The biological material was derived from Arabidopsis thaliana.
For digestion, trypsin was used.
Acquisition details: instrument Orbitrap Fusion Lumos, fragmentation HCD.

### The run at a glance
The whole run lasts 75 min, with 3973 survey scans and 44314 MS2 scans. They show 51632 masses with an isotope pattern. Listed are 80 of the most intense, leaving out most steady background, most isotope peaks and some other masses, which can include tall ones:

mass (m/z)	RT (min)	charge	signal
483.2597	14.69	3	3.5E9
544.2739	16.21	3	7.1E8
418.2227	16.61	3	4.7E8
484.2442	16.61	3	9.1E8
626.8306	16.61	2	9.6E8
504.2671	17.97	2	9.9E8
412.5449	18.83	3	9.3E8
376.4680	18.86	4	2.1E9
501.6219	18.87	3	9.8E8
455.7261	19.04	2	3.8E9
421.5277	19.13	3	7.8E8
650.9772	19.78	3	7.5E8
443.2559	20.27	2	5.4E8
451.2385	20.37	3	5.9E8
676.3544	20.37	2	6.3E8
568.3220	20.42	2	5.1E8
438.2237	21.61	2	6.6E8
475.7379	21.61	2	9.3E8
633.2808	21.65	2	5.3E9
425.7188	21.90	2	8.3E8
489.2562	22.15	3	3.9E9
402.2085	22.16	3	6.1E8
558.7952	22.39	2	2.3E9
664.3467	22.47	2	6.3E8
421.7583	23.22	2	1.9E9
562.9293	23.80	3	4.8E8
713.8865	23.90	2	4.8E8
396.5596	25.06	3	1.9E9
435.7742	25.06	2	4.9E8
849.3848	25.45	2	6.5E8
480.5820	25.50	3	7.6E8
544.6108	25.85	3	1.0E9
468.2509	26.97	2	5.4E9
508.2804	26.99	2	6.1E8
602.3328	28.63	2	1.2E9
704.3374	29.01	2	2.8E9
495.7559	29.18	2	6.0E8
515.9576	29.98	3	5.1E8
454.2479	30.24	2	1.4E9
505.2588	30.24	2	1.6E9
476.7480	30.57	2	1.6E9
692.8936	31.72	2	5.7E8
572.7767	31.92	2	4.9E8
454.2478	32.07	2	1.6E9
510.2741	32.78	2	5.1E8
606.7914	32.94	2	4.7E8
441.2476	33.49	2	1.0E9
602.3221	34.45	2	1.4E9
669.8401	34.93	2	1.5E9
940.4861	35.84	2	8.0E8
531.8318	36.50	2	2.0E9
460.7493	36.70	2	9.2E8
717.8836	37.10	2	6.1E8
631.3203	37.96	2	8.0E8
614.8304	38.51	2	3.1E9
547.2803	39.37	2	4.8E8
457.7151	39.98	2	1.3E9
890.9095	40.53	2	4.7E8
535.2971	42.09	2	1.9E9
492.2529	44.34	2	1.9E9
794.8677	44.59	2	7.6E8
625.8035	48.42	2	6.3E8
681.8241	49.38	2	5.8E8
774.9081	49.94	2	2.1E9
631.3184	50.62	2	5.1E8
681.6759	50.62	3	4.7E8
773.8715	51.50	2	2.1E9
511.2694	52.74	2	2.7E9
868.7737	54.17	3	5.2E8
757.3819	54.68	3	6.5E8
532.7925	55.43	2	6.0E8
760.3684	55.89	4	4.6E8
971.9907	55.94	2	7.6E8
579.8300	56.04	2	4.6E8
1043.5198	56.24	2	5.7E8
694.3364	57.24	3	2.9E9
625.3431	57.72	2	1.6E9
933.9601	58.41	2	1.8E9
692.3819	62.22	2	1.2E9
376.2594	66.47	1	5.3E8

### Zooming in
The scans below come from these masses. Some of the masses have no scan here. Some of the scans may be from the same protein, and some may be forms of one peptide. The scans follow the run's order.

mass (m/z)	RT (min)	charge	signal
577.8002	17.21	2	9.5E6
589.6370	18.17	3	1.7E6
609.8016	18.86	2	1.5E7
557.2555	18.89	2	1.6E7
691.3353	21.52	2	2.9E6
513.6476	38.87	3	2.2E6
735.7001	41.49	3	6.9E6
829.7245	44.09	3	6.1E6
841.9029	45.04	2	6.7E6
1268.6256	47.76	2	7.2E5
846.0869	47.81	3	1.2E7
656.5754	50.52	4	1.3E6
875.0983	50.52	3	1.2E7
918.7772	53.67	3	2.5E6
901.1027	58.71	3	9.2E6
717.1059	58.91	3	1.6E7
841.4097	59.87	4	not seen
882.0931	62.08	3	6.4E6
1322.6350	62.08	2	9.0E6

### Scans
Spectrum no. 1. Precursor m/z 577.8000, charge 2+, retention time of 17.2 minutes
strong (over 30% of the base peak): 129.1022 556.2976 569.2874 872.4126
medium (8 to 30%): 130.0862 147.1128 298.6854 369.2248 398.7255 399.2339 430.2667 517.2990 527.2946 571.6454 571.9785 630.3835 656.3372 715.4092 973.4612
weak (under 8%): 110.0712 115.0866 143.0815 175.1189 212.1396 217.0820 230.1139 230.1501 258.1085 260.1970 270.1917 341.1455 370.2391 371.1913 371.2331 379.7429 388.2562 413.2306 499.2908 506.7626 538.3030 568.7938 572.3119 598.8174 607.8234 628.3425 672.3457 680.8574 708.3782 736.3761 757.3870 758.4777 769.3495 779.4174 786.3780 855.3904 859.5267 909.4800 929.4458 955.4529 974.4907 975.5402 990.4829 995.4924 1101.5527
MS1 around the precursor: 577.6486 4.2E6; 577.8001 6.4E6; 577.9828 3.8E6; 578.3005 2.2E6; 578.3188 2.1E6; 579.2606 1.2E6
Fragment matches: 115.0866 a1; 143.0815 b1; 175.1189 y1; 230.1139 b2; 298.6854 y5++; 341.1455 b3-H2O; 369.2248 y3; 398.7255 y7++; 506.7626 y9++; 568.7938 precursor-H2O++; 569.2874 precursor-NH3++; 708.3782 y6-NH3; 769.3495 b7-NH3; 779.4174 y7-NH3; 786.3780 b7; 995.4924 y9-NH3
Candidate: (+43.01)-VSEAEARPPR (85%); else anything else (15%)
Protein: RNA-binding protein CP29B, chloroplastic (CP29B, Q9ZUU4) (or a close relative)

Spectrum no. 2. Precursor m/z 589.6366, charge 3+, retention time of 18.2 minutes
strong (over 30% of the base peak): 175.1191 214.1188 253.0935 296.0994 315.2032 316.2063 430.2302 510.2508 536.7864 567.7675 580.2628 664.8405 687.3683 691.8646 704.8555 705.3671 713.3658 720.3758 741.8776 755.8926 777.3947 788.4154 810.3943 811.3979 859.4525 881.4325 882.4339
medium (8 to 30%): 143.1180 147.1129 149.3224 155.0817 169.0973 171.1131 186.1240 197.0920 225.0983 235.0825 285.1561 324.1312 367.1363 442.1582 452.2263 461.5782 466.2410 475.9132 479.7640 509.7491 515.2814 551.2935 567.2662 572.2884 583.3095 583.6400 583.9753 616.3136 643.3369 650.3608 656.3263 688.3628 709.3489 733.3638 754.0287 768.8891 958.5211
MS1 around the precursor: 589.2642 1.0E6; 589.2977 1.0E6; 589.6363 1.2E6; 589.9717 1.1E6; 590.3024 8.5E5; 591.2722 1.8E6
Fragment matches: 175.1191 y1; 186.1240 a2; 197.0920 b2-NH3; 214.1188 b2; 285.1561 b3; 466.2410 y4; 510.2508 y8-H2O++; 616.3136 y10++; 656.3263 y11-NH3++; 664.8405 y11++; 704.8555 y12-NH3++; 713.3658 y12++; 733.3638 y13-NH3++; 741.8776 y13++; 768.8891 y14-NH3++; 777.3947 y14++
Candidate: VNAGPPPPK(+43.01)REDGFSR (35%); else anything else (65%)
Protein: RNA-binding protein CP29B, chloroplastic (CP29B, Q9ZUU4), if the peptide is right

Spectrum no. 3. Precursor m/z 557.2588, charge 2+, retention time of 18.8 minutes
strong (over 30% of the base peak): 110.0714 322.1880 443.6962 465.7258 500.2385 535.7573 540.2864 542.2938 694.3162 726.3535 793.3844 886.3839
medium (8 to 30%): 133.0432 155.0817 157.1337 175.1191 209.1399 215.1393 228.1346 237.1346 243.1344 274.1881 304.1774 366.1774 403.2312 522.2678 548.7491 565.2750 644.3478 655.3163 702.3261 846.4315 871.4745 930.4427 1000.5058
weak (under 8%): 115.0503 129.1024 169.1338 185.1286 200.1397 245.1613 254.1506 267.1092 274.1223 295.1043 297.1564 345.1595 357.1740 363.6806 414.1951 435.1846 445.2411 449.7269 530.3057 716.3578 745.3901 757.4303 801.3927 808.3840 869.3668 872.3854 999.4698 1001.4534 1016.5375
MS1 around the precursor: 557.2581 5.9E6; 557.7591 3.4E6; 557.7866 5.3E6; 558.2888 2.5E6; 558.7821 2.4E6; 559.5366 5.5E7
Fragment matches: no assignments
Candidate: no reliable match

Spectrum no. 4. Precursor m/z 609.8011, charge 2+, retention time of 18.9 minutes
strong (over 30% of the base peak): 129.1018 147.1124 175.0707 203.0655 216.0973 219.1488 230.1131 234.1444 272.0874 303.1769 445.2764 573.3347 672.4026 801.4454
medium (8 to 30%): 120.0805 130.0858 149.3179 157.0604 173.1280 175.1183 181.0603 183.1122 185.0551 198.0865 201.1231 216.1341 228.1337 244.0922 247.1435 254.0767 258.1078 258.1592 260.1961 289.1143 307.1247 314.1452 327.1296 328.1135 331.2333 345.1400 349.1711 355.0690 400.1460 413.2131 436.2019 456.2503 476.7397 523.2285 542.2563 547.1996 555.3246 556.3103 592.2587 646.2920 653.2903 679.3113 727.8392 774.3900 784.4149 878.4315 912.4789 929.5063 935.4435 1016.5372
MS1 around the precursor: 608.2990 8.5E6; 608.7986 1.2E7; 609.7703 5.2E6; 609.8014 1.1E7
Fragment matches: 129.1018 y1-H2O; 130.0858 y1-NH3; 147.1124 y1; 175.0707 a2; 185.0551 b2-H2O; 198.0865 int. SQ-H2O; 203.0655 b2; 216.0973 int. SQ; 228.1337 int. VQ; 230.1131 int. QE-CO; 258.1078 int. QE; 260.1961 y2; 272.0874 b3-H2O; 314.1452 int. QNA; 327.1296 int. SQE-H2O; 331.2333 y3; 345.1400 int. SQE; 400.1460 b4-H2O; 413.2131 int. VQNA; 445.2764 y4; 456.2503 y8-H2O++; 547.1996 b5; 556.3103 y5-NH3; 573.3347 y5; 672.4026 y6; 784.4149 y7-NH3; 801.4454 y7; 912.4789 y8-NH3; 929.5063 y8; 1016.5372 y9
Candidate: DSSQEVQNAIK (99%)
Protein: RNA-binding protein CP29B, chloroplastic (CP29B, Q9ZUU4)

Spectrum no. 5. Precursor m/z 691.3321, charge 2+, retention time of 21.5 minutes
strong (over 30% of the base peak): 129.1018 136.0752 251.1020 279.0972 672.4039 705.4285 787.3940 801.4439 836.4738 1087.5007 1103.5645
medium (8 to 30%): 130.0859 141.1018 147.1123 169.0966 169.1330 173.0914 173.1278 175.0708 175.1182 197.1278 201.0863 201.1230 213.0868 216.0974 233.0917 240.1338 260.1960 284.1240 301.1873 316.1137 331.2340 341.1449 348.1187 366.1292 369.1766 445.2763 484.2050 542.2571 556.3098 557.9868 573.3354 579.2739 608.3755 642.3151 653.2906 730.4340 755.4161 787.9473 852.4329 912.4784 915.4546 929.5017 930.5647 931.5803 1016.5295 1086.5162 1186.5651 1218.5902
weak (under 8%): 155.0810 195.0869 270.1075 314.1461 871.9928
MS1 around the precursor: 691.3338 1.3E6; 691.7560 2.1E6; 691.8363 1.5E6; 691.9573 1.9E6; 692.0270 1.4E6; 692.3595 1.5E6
Compared with scan 4, the neutral mass is about 163.06 Da heavier. The peaks in common include scan 4's y2, y3, y4, y5, y6, y7, y8 and y9. Shifted by that mass: scan 4's b2 to 366.1292 (b3 here).
Fragment matches: 129.1018 y1-H2O; 130.0859 y1-NH3; 136.0752 imm Y; 147.1123 y1; 175.0708 int. SS; 216.0974 int. SQ; 251.1020 a2; 260.1960 y2; 279.0972 b2; 314.1461 int. QNA; 331.2340 y3; 348.1187 b3-H2O; 366.1292 b3; 445.2763 y4; 556.3098 y5-NH3; 573.3354 y5; 672.4039 y6; 801.4439 y7; 912.4784 y8-NH3; 929.5017 y8; 1016.5295 y9; 1103.5645 y10; 1218.5902 y11
Candidate: YDSSQEVQNAIK (99%)
Protein: RNA-binding protein CP29B, chloroplastic (CP29B, Q9ZUU4)

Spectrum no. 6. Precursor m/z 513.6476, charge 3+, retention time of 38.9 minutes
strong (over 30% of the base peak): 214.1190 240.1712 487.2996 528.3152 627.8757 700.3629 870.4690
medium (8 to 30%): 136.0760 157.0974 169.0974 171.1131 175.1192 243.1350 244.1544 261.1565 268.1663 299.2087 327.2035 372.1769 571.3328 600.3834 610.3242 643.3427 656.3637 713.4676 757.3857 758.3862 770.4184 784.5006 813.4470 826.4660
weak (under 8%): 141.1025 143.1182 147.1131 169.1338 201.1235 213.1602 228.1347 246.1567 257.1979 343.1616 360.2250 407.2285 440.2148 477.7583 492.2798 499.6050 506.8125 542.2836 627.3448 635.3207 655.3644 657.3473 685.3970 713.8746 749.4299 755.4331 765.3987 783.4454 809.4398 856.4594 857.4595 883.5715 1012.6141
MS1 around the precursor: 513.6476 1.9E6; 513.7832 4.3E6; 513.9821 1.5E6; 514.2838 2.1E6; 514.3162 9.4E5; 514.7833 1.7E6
Fragment matches: no assignments
Candidate: not identified

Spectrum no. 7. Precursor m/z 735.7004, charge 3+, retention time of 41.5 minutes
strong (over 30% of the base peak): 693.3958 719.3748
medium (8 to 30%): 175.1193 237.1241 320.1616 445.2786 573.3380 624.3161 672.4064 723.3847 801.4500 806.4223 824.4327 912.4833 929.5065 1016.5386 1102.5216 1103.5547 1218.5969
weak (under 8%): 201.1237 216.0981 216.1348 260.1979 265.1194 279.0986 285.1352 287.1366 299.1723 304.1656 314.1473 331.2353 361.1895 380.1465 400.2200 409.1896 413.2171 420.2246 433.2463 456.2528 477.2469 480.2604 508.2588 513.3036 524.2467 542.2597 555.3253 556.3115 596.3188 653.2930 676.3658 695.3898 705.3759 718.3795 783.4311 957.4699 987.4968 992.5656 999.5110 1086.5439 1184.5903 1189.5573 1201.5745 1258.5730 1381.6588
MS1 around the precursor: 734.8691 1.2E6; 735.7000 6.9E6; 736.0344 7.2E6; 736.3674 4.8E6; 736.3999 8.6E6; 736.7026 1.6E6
Compared with scan 5, this peptide measures about 823.43 Da heavier. The peaks in common include scan 5's y3, y4, y5, y6, y7, y8, y9 and y11. Shifted by that mass: scan 5's b2 to 1102.5216 (b10 here), b3 to 1189.5573 (b11 here).
Fragment matches: 201.1237 int. VT; 216.0981 int. SQ; 216.1348 b2; 237.1241 int. TY-CO; 260.1979 y2; 265.1194 int. TY; 279.0986 int. YD; 299.1723 int. NAI; 304.1656 int. GFV; 314.1473 int. QNA; 331.2353 y3; 380.1465 int. TYD; 409.1896 int. GFGF; 413.2171 int. VQNA; 420.2246 b4; 445.2786 y4; 456.2528 y8-H2O++; 477.2469 b5; 556.3115 y5-NH3; 573.3380 y5; 596.3188 a6; 624.3161 b6; 672.4064 y6; 695.3898 a7; 705.3759 b7-H2O; 723.3847 b7; 783.4311 y7-H2O; 801.4500 y7; 806.4223 b8-H2O; 824.4327 b8; 912.4833 y8-NH3; 929.5065 y8; 987.4968 b9; 999.5110 y9-NH3; 1016.5386 y9; 1086.5439 y10-NH3; 1102.5216 b10; 1189.5573 b11; 1201.5745 y11-NH3; 1218.5969 y11; 1258.5730 b12-H2O; 1381.6588 y12
Candidate: SKGFGFVTYDSSQEVQNAIK (99%)
Protein: RNA-binding protein CP29B, chloroplastic (CP29B, Q9ZUU4)

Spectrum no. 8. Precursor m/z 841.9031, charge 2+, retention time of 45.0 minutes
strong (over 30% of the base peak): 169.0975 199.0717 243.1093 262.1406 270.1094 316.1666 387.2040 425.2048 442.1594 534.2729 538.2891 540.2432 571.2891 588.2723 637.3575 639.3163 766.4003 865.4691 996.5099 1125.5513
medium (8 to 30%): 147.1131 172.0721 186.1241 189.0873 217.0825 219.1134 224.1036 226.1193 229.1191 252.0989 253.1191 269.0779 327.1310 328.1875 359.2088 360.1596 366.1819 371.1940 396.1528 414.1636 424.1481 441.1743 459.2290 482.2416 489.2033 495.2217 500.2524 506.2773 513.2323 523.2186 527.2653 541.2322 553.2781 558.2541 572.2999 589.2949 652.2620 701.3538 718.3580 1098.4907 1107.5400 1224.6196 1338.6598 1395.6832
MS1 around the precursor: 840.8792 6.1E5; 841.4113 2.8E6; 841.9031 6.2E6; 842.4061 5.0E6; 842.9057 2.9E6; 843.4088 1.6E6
Fragment matches: 147.1131 y1; 172.0721 int. GN; 189.0873 a2; 199.0717 b2-H2O; 217.0825 b2; 229.1191 int. VE; 243.1093 int. AGN; 262.1406 y2; 270.1094 b3-H2O; 327.1310 b4-H2O; 328.1875 int. VEV; 360.1596 int. VEM; 425.2048 y3; 441.1743 b5-H2O; 442.1594 b5-NH3; 459.2290 int. VEMV; 489.2033 int. EMVE; 538.2891 y4; 540.2432 b6-H2O; 541.2322 b6-NH3; 558.2541 b6; 637.3575 y5; 766.4003 y6; 865.4691 y7; 996.5099 y8; 1107.5400 y9-H2O; 1125.5513 y9; 1224.6196 y10; 1338.6598 y11; 1395.6832 y12
Candidate: ESAGNVEMVEVIYDK (99%)
Protein: RNA-binding protein CP29B, chloroplastic (CP29B, Q9ZUU4) (or a close relative)

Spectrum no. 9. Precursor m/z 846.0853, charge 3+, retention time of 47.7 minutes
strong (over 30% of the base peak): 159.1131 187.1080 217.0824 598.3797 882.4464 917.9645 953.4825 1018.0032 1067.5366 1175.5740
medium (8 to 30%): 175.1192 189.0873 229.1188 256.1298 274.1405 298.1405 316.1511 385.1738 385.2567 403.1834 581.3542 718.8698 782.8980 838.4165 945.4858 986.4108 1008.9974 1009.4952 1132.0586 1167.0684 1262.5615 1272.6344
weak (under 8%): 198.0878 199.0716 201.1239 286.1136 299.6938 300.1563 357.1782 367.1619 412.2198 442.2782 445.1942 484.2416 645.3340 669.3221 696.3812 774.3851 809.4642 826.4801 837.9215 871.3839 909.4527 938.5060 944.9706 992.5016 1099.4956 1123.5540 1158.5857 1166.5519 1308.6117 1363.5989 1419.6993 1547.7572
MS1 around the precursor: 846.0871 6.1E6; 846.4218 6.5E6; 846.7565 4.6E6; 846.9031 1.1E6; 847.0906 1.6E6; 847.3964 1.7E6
Fragment matches: 159.1131 a2; 175.1192 y1; 187.1080 b2; 189.0873 int. SE-CO; 199.0716 int. SE-H2O; 201.1239 int. EV-CO; 217.0824 int. SE; 229.1188 int. EV; 256.1298 b3-H2O; 274.1405 b3; 298.1405 int. VSE-H2O; 299.6938 y5++; 300.1563 int. VEA; 316.1511 int. VSE; 385.1738 b4-H2O; 385.2567 y3; 403.1834 b4; 445.1942 int. SEVE; 484.2416 b5-H2O; 581.3542 y5-NH3; 598.3797 y5; 645.3340 y11++; 696.3812 y6-NH3; 718.8698 y12++; 774.3851 y13-NH3++; 782.8980 y13++; 809.4642 y7-NH3; 837.9215 y14-H2O++; 838.4165 y14-NH3++; 882.4464 y15++; 909.4527 y16-NH3++; 917.9645 y16++; 938.5060 y8-NH3; 944.9706 y17-NH3++; 953.4825 y17++; 1008.9974 y18-H2O++; 1009.4952 y18-NH3++; 1018.0032 y18++; 1067.5366 y19++; 1123.5540 y20-NH3++; 1132.0586 y20++; 1158.5857 y10-NH3; 1167.0684 y21-NH3++; 1175.5740 y21++; 1272.6344 y11-NH3; 1419.6993 y12-NH3; 1547.7572 y13-NH3
Candidate: SVSEVEAAAQQFNGYELDGRPLR (99%)
Protein: RNA-binding protein CP29B, chloroplastic (CP29B, Q9ZUU4)

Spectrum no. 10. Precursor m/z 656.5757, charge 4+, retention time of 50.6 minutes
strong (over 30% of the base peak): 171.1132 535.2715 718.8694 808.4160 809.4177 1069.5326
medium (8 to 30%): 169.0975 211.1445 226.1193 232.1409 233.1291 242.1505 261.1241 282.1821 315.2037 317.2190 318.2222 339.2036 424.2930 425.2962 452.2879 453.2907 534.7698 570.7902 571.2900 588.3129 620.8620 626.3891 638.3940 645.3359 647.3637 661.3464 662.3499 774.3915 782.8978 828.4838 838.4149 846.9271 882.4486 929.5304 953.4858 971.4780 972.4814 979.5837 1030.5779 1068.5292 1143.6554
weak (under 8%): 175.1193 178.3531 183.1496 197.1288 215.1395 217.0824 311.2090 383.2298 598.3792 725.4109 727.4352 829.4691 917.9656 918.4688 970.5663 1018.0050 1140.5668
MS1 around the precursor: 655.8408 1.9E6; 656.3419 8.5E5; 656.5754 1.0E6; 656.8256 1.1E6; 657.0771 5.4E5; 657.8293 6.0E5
Relative to scan 9, this peptide measures about 87.04 Da heavier. Shared peaks include scan 9's y5, y11++, y12++, y13++, y15++, y16++, y17++ and y18++.
Fragment matches: 175.1193 y1; 588.3129 y10++; 598.3792 y5; 645.3359 y11++; 718.8694 y12++; 774.3915 y13-NH3++; 782.8978 y13++; 838.4149 y14-NH3++; 846.9271 y14++; 882.4486 y15++; 917.9656 y16++; 918.4688 y16++ isotope; 953.4858 y17++; 1018.0050 y18++
Candidate: SSVSEVEAAAQQFNGYELDGRPLR (90%)
Protein: RNA-binding protein CP29B, chloroplastic (CP29B, Q9ZUU4)

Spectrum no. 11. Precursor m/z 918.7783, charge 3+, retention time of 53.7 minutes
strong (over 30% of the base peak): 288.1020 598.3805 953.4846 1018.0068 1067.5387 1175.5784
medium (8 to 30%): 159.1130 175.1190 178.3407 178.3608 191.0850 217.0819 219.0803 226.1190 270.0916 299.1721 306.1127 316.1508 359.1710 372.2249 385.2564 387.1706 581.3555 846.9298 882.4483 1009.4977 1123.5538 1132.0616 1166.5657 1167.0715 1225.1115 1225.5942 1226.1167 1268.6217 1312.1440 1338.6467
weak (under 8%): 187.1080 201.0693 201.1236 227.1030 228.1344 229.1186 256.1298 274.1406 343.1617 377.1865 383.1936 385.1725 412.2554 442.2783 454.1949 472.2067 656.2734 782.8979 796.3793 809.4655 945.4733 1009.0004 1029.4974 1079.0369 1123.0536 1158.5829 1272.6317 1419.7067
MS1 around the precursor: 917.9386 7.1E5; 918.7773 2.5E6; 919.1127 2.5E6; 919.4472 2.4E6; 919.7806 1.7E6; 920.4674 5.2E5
Against scan 10, this peptide measures about 131.04 Da heavier. Recurring here: that scan's y1, y5, y13++, y14++, y15++, y17++ and y18++.
Fragment matches: 159.1130 int. SV-CO; 175.1190 y1; 187.1080 int. SV; 191.0850 a2; 201.0693 b2-H2O; 201.1236 int. EV-CO; 217.0819 int. SE; 219.0803 b2; 229.1186 int. EV; 256.1298 int. SSV-H2O; 274.1406 int. SSV; 288.1020 b3-H2O; 306.1127 b3; 316.1508 int. VSE; 343.1617 int. EAAA; 385.2564 y3; 387.1706 b4-H2O; 581.3555 y5-NH3; 598.3805 y5; 782.8979 y13++; 809.4655 y7-NH3; 846.9298 y14++; 882.4483 y15++; 953.4846 y17++; 1009.0004 y18-H2O++; 1009.4977 y18-NH3++; 1018.0068 y18++; 1067.5387 y19++; 1123.0536 y20-H2O++; 1123.5538 y20-NH3++; 1132.0616 y20++; 1158.5829 y10-NH3; 1166.5657 y21-H2O++; 1167.0715 y21-NH3++; 1175.5784 y21++; 1225.1115 y22++; 1268.6217 y23++; 1272.6317 y11-NH3; 1312.1440 y24++; 1419.7067 y12-NH3
Candidate: MSSVSEVEAAAQQFNGYELDGRPLR (99%)
Protein: RNA-binding protein CP29B, chloroplastic (CP29B, Q9ZUU4)

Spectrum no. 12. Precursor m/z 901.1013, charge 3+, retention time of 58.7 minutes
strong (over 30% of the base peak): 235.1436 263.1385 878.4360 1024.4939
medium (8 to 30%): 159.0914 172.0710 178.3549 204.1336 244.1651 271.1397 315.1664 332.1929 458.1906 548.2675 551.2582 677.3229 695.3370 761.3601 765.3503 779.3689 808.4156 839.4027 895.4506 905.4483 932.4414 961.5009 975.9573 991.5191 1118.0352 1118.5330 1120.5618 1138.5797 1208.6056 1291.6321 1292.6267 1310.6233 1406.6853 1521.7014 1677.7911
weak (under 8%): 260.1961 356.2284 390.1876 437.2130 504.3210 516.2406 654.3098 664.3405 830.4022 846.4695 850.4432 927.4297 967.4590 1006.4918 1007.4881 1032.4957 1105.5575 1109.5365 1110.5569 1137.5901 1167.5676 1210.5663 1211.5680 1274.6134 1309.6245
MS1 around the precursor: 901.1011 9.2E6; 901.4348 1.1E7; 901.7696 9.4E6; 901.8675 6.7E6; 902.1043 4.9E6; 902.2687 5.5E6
Fragment matches: no assignments
Candidate: no peptide assigned

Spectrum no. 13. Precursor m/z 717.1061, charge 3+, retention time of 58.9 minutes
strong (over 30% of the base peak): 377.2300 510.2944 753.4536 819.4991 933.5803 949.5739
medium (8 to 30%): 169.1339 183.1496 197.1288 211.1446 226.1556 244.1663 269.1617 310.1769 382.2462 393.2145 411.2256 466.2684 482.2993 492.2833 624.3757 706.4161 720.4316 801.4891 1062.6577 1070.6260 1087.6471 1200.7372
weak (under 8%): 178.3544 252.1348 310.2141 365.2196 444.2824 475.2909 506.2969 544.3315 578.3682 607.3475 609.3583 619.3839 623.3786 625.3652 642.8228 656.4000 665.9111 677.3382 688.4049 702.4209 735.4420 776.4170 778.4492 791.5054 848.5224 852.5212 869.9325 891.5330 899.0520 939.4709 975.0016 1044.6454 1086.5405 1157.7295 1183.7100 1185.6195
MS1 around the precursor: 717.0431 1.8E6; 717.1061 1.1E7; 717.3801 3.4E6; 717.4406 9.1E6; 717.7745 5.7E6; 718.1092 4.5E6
Fragment matches: no assignments
Candidate: not identified

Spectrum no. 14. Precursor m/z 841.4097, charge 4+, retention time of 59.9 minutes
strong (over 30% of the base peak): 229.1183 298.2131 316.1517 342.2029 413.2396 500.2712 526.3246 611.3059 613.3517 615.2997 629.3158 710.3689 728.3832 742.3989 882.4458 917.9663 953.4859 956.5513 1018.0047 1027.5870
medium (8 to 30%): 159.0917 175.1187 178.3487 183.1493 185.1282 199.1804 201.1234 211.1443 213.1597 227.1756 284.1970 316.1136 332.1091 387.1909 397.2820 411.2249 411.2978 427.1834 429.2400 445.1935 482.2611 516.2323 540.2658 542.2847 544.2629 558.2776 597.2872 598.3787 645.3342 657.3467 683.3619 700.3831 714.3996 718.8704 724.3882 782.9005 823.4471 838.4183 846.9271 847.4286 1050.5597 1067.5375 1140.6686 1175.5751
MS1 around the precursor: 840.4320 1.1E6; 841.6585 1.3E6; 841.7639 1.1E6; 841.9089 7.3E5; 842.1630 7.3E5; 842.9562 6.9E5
Relative to scan 11, this peptide measures about 608.30 Da heavier. The peaks in common include that scan's y5, y13++, y14++, y15++, y17++, y18++, y19++ and y21++.
Fragment matches: 175.1187 y1; 598.3787 y5; 645.3342 y11++; 718.8704 y12++; 782.9005 y13++; 838.4183 y14-NH3++; 846.9271 y14++; 847.4286 y14++ isotope; 882.4458 y15++; 917.9663 y16++; 953.4859 y17++; 1018.0047 y18++; 1067.5375 y19++; 1175.5751 y21++
Candidate: GFGFVTMSSVSEVEAAAQQFNGYELDGRPLR (90%)
Protein: RNA-binding protein CP29B, chloroplastic (CP29B, Q9ZUU4)

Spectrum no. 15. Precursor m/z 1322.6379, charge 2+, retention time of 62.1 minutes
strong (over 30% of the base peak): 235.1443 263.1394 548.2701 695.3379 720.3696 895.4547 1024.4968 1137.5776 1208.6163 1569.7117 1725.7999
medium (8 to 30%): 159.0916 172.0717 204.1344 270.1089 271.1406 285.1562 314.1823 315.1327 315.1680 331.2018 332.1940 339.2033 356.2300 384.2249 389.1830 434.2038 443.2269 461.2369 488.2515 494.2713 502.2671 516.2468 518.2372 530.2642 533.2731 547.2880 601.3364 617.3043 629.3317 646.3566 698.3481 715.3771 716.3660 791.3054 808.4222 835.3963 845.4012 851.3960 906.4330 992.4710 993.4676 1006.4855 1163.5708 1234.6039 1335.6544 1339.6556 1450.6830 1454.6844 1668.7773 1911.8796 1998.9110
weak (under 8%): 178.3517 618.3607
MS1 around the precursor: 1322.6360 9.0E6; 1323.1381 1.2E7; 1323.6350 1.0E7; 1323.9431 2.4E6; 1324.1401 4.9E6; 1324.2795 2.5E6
Fragment matches: 159.0916 imm W; 172.0717 int. GN; 204.1344 y2; 235.1443 a2; 263.1394 b2; 271.1406 int. VGN; 285.1562 int. GNL; 314.1823 y3-H2O; 315.1327 int. EQG; 315.1680 y3-NH3; 332.1940 y3; 384.2249 int. VGNL; 434.2038 int. YVGN; 443.2269 y4-H2O; 461.2369 y4; 516.2468 b5-NH3; 533.2731 b5; 548.2701 y5; 618.3607 a6; 629.3317 b6-NH3; 646.3566 b6; 695.3379 y6; 715.3771 b7-H2O; 716.3660 b7-NH3; 808.4222 y7; 895.4547 y8; 1006.4855 y9-H2O; 1024.4968 y9; 1137.5776 y10; 1208.6163 y11; 1339.6556 y12; 1454.6844 y13; 1569.7117 y14; 1668.7773 y15; 1725.7999 y16; 1911.8796 y17; 1998.9110 y18
Candidate: VYVGNLSWGVDDMALESLFSEQGK (99%)
Protein: RNA-binding protein CP29B, chloroplastic (CP29B, Q9ZUU4)
Apparently also in the isolation window: YLGPFSGEPPSYLTGEFPGDYGWDTAGLSADPETFAR [z=3] - 494.2713 y4; 720.3696 y6; 835.3963 y7; 851.3960 b8; 906.4330 y8; 993.4676 y9; 1163.5708 y11; 1234.6039 y12; 1335.6544 y13; 1450.6830 y14

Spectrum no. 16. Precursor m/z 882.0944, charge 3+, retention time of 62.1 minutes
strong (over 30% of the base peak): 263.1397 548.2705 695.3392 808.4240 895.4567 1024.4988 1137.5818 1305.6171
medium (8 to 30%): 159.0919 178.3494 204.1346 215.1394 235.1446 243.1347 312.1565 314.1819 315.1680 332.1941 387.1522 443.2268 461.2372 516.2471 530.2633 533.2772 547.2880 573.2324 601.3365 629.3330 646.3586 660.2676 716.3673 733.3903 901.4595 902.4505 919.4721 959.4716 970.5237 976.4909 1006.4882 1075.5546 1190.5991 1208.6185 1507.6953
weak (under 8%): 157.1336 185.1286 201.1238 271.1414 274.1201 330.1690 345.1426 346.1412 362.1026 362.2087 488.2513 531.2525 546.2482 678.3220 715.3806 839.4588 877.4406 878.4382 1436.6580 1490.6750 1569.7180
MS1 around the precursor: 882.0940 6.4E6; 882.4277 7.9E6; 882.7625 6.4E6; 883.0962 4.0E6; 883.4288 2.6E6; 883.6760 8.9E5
Same neutral mass as scan 15, in a different charge state and at about the same time. The peaks in common include that scan's y5, y6, y7, y8, y9, y10, y11 and y14.
Fragment matches: 157.1336 int. AL-CO; 159.0919 imm W; 185.1286 int. AL; 201.1238 int. LS; 204.1346 y2; 215.1394 int. LE-CO; 235.1446 a2; 243.1347 int. LE; 263.1397 b2; 271.1414 int. VGN; 274.1201 int. SW; 312.1565 int. LES-H2O; 314.1819 y3-H2O; 315.1680 y3-NH3; 330.1690 int. LES; 332.1941 y3; 345.1426 int. SEQ; 362.1026 int. DDM; 362.2087 b3; 387.1522 int. GVDD; 443.2268 y4-H2O; 461.2372 y4; 516.2471 b5-NH3; 530.2633 y5-H2O; 533.2772 b5; 548.2705 y5; 629.3330 b6-NH3; 646.3586 b6; 695.3392 y6; 715.3806 b7-H2O; 716.3673 b7-NH3; 733.3903 b7; 808.4240 y7; 877.4406 y8-H2O; 895.4567 y8; 901.4595 b8-H2O; 902.4505 b8-NH3; 919.4721 b8; 959.4716 b9-NH3; 976.4909 b9; 1006.4882 y9-H2O; 1024.4988 y9; 1075.5546 b10; 1137.5818 y10; 1190.5991 b11; 1208.6185 y11; 1305.6171 b12; 1436.6580 b13; 1490.6750 b14-NH3; 1507.6953 b14; 1569.7180 y14
Candidate: VYVGNLSWGVDDMALESLFSEQGK (99%)
Protein: RNA-binding protein CP29B, chloroplastic (CP29B, Q9ZUU4)

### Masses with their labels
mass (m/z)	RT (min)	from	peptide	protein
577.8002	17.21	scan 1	(+43.01)-VSEAEARPPR	CP29B (or a close relative)
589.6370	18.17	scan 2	VNAGPPPPK(+43.01)REDGFSR (only a guess)	CP29B, if the peptide is right
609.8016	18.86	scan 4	DSSQEVQNAIK	CP29B
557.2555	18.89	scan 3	unlabelled	-
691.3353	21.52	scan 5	YDSSQEVQNAIK	CP29B
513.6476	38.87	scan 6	unlabelled	-
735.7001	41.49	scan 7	SKGFGFVTYDSSQEVQNAIK	CP29B
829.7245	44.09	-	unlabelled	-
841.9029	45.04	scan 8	ESAGNVEMVEVIYDK	CP29B (or a close relative)
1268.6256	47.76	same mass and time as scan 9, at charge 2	SVSEVEAAAQQFNGYELDGRPLR	CP29B
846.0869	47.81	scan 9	SVSEVEAAAQQFNGYELDGRPLR	CP29B
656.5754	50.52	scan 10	SSVSEVEAAAQQFNGYELDGRPLR	CP29B
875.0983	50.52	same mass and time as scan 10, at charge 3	SSVSEVEAAAQQFNGYELDGRPLR	CP29B
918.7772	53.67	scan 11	MSSVSEVEAAAQQFNGYELDGRPLR	CP29B
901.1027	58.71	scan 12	unlabelled	-
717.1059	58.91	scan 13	unlabelled	-
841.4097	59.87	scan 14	GFGFVTMSSVSEVEAAAQQFNGYELDGRPLR	CP29B
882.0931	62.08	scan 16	VYVGNLSWGVDDMALESLFSEQGK	CP29B
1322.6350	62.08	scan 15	VYVGNLSWGVDDMALESLFSEQGK	CP29B

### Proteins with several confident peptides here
- Scans 1, 4, 5, 7, 8, 9, 10, 11, 14, 15 and 16: 10 peptides of RNA-binding protein CP29B, chloroplastic (CP29B, Q9ZUU4). These scans cover residues 112-126, 133-163, 206-229, 244-263 and 277-286 of its 289 residues. 2 of the peptides could also come from a close relative. Scan 2 may belong here too.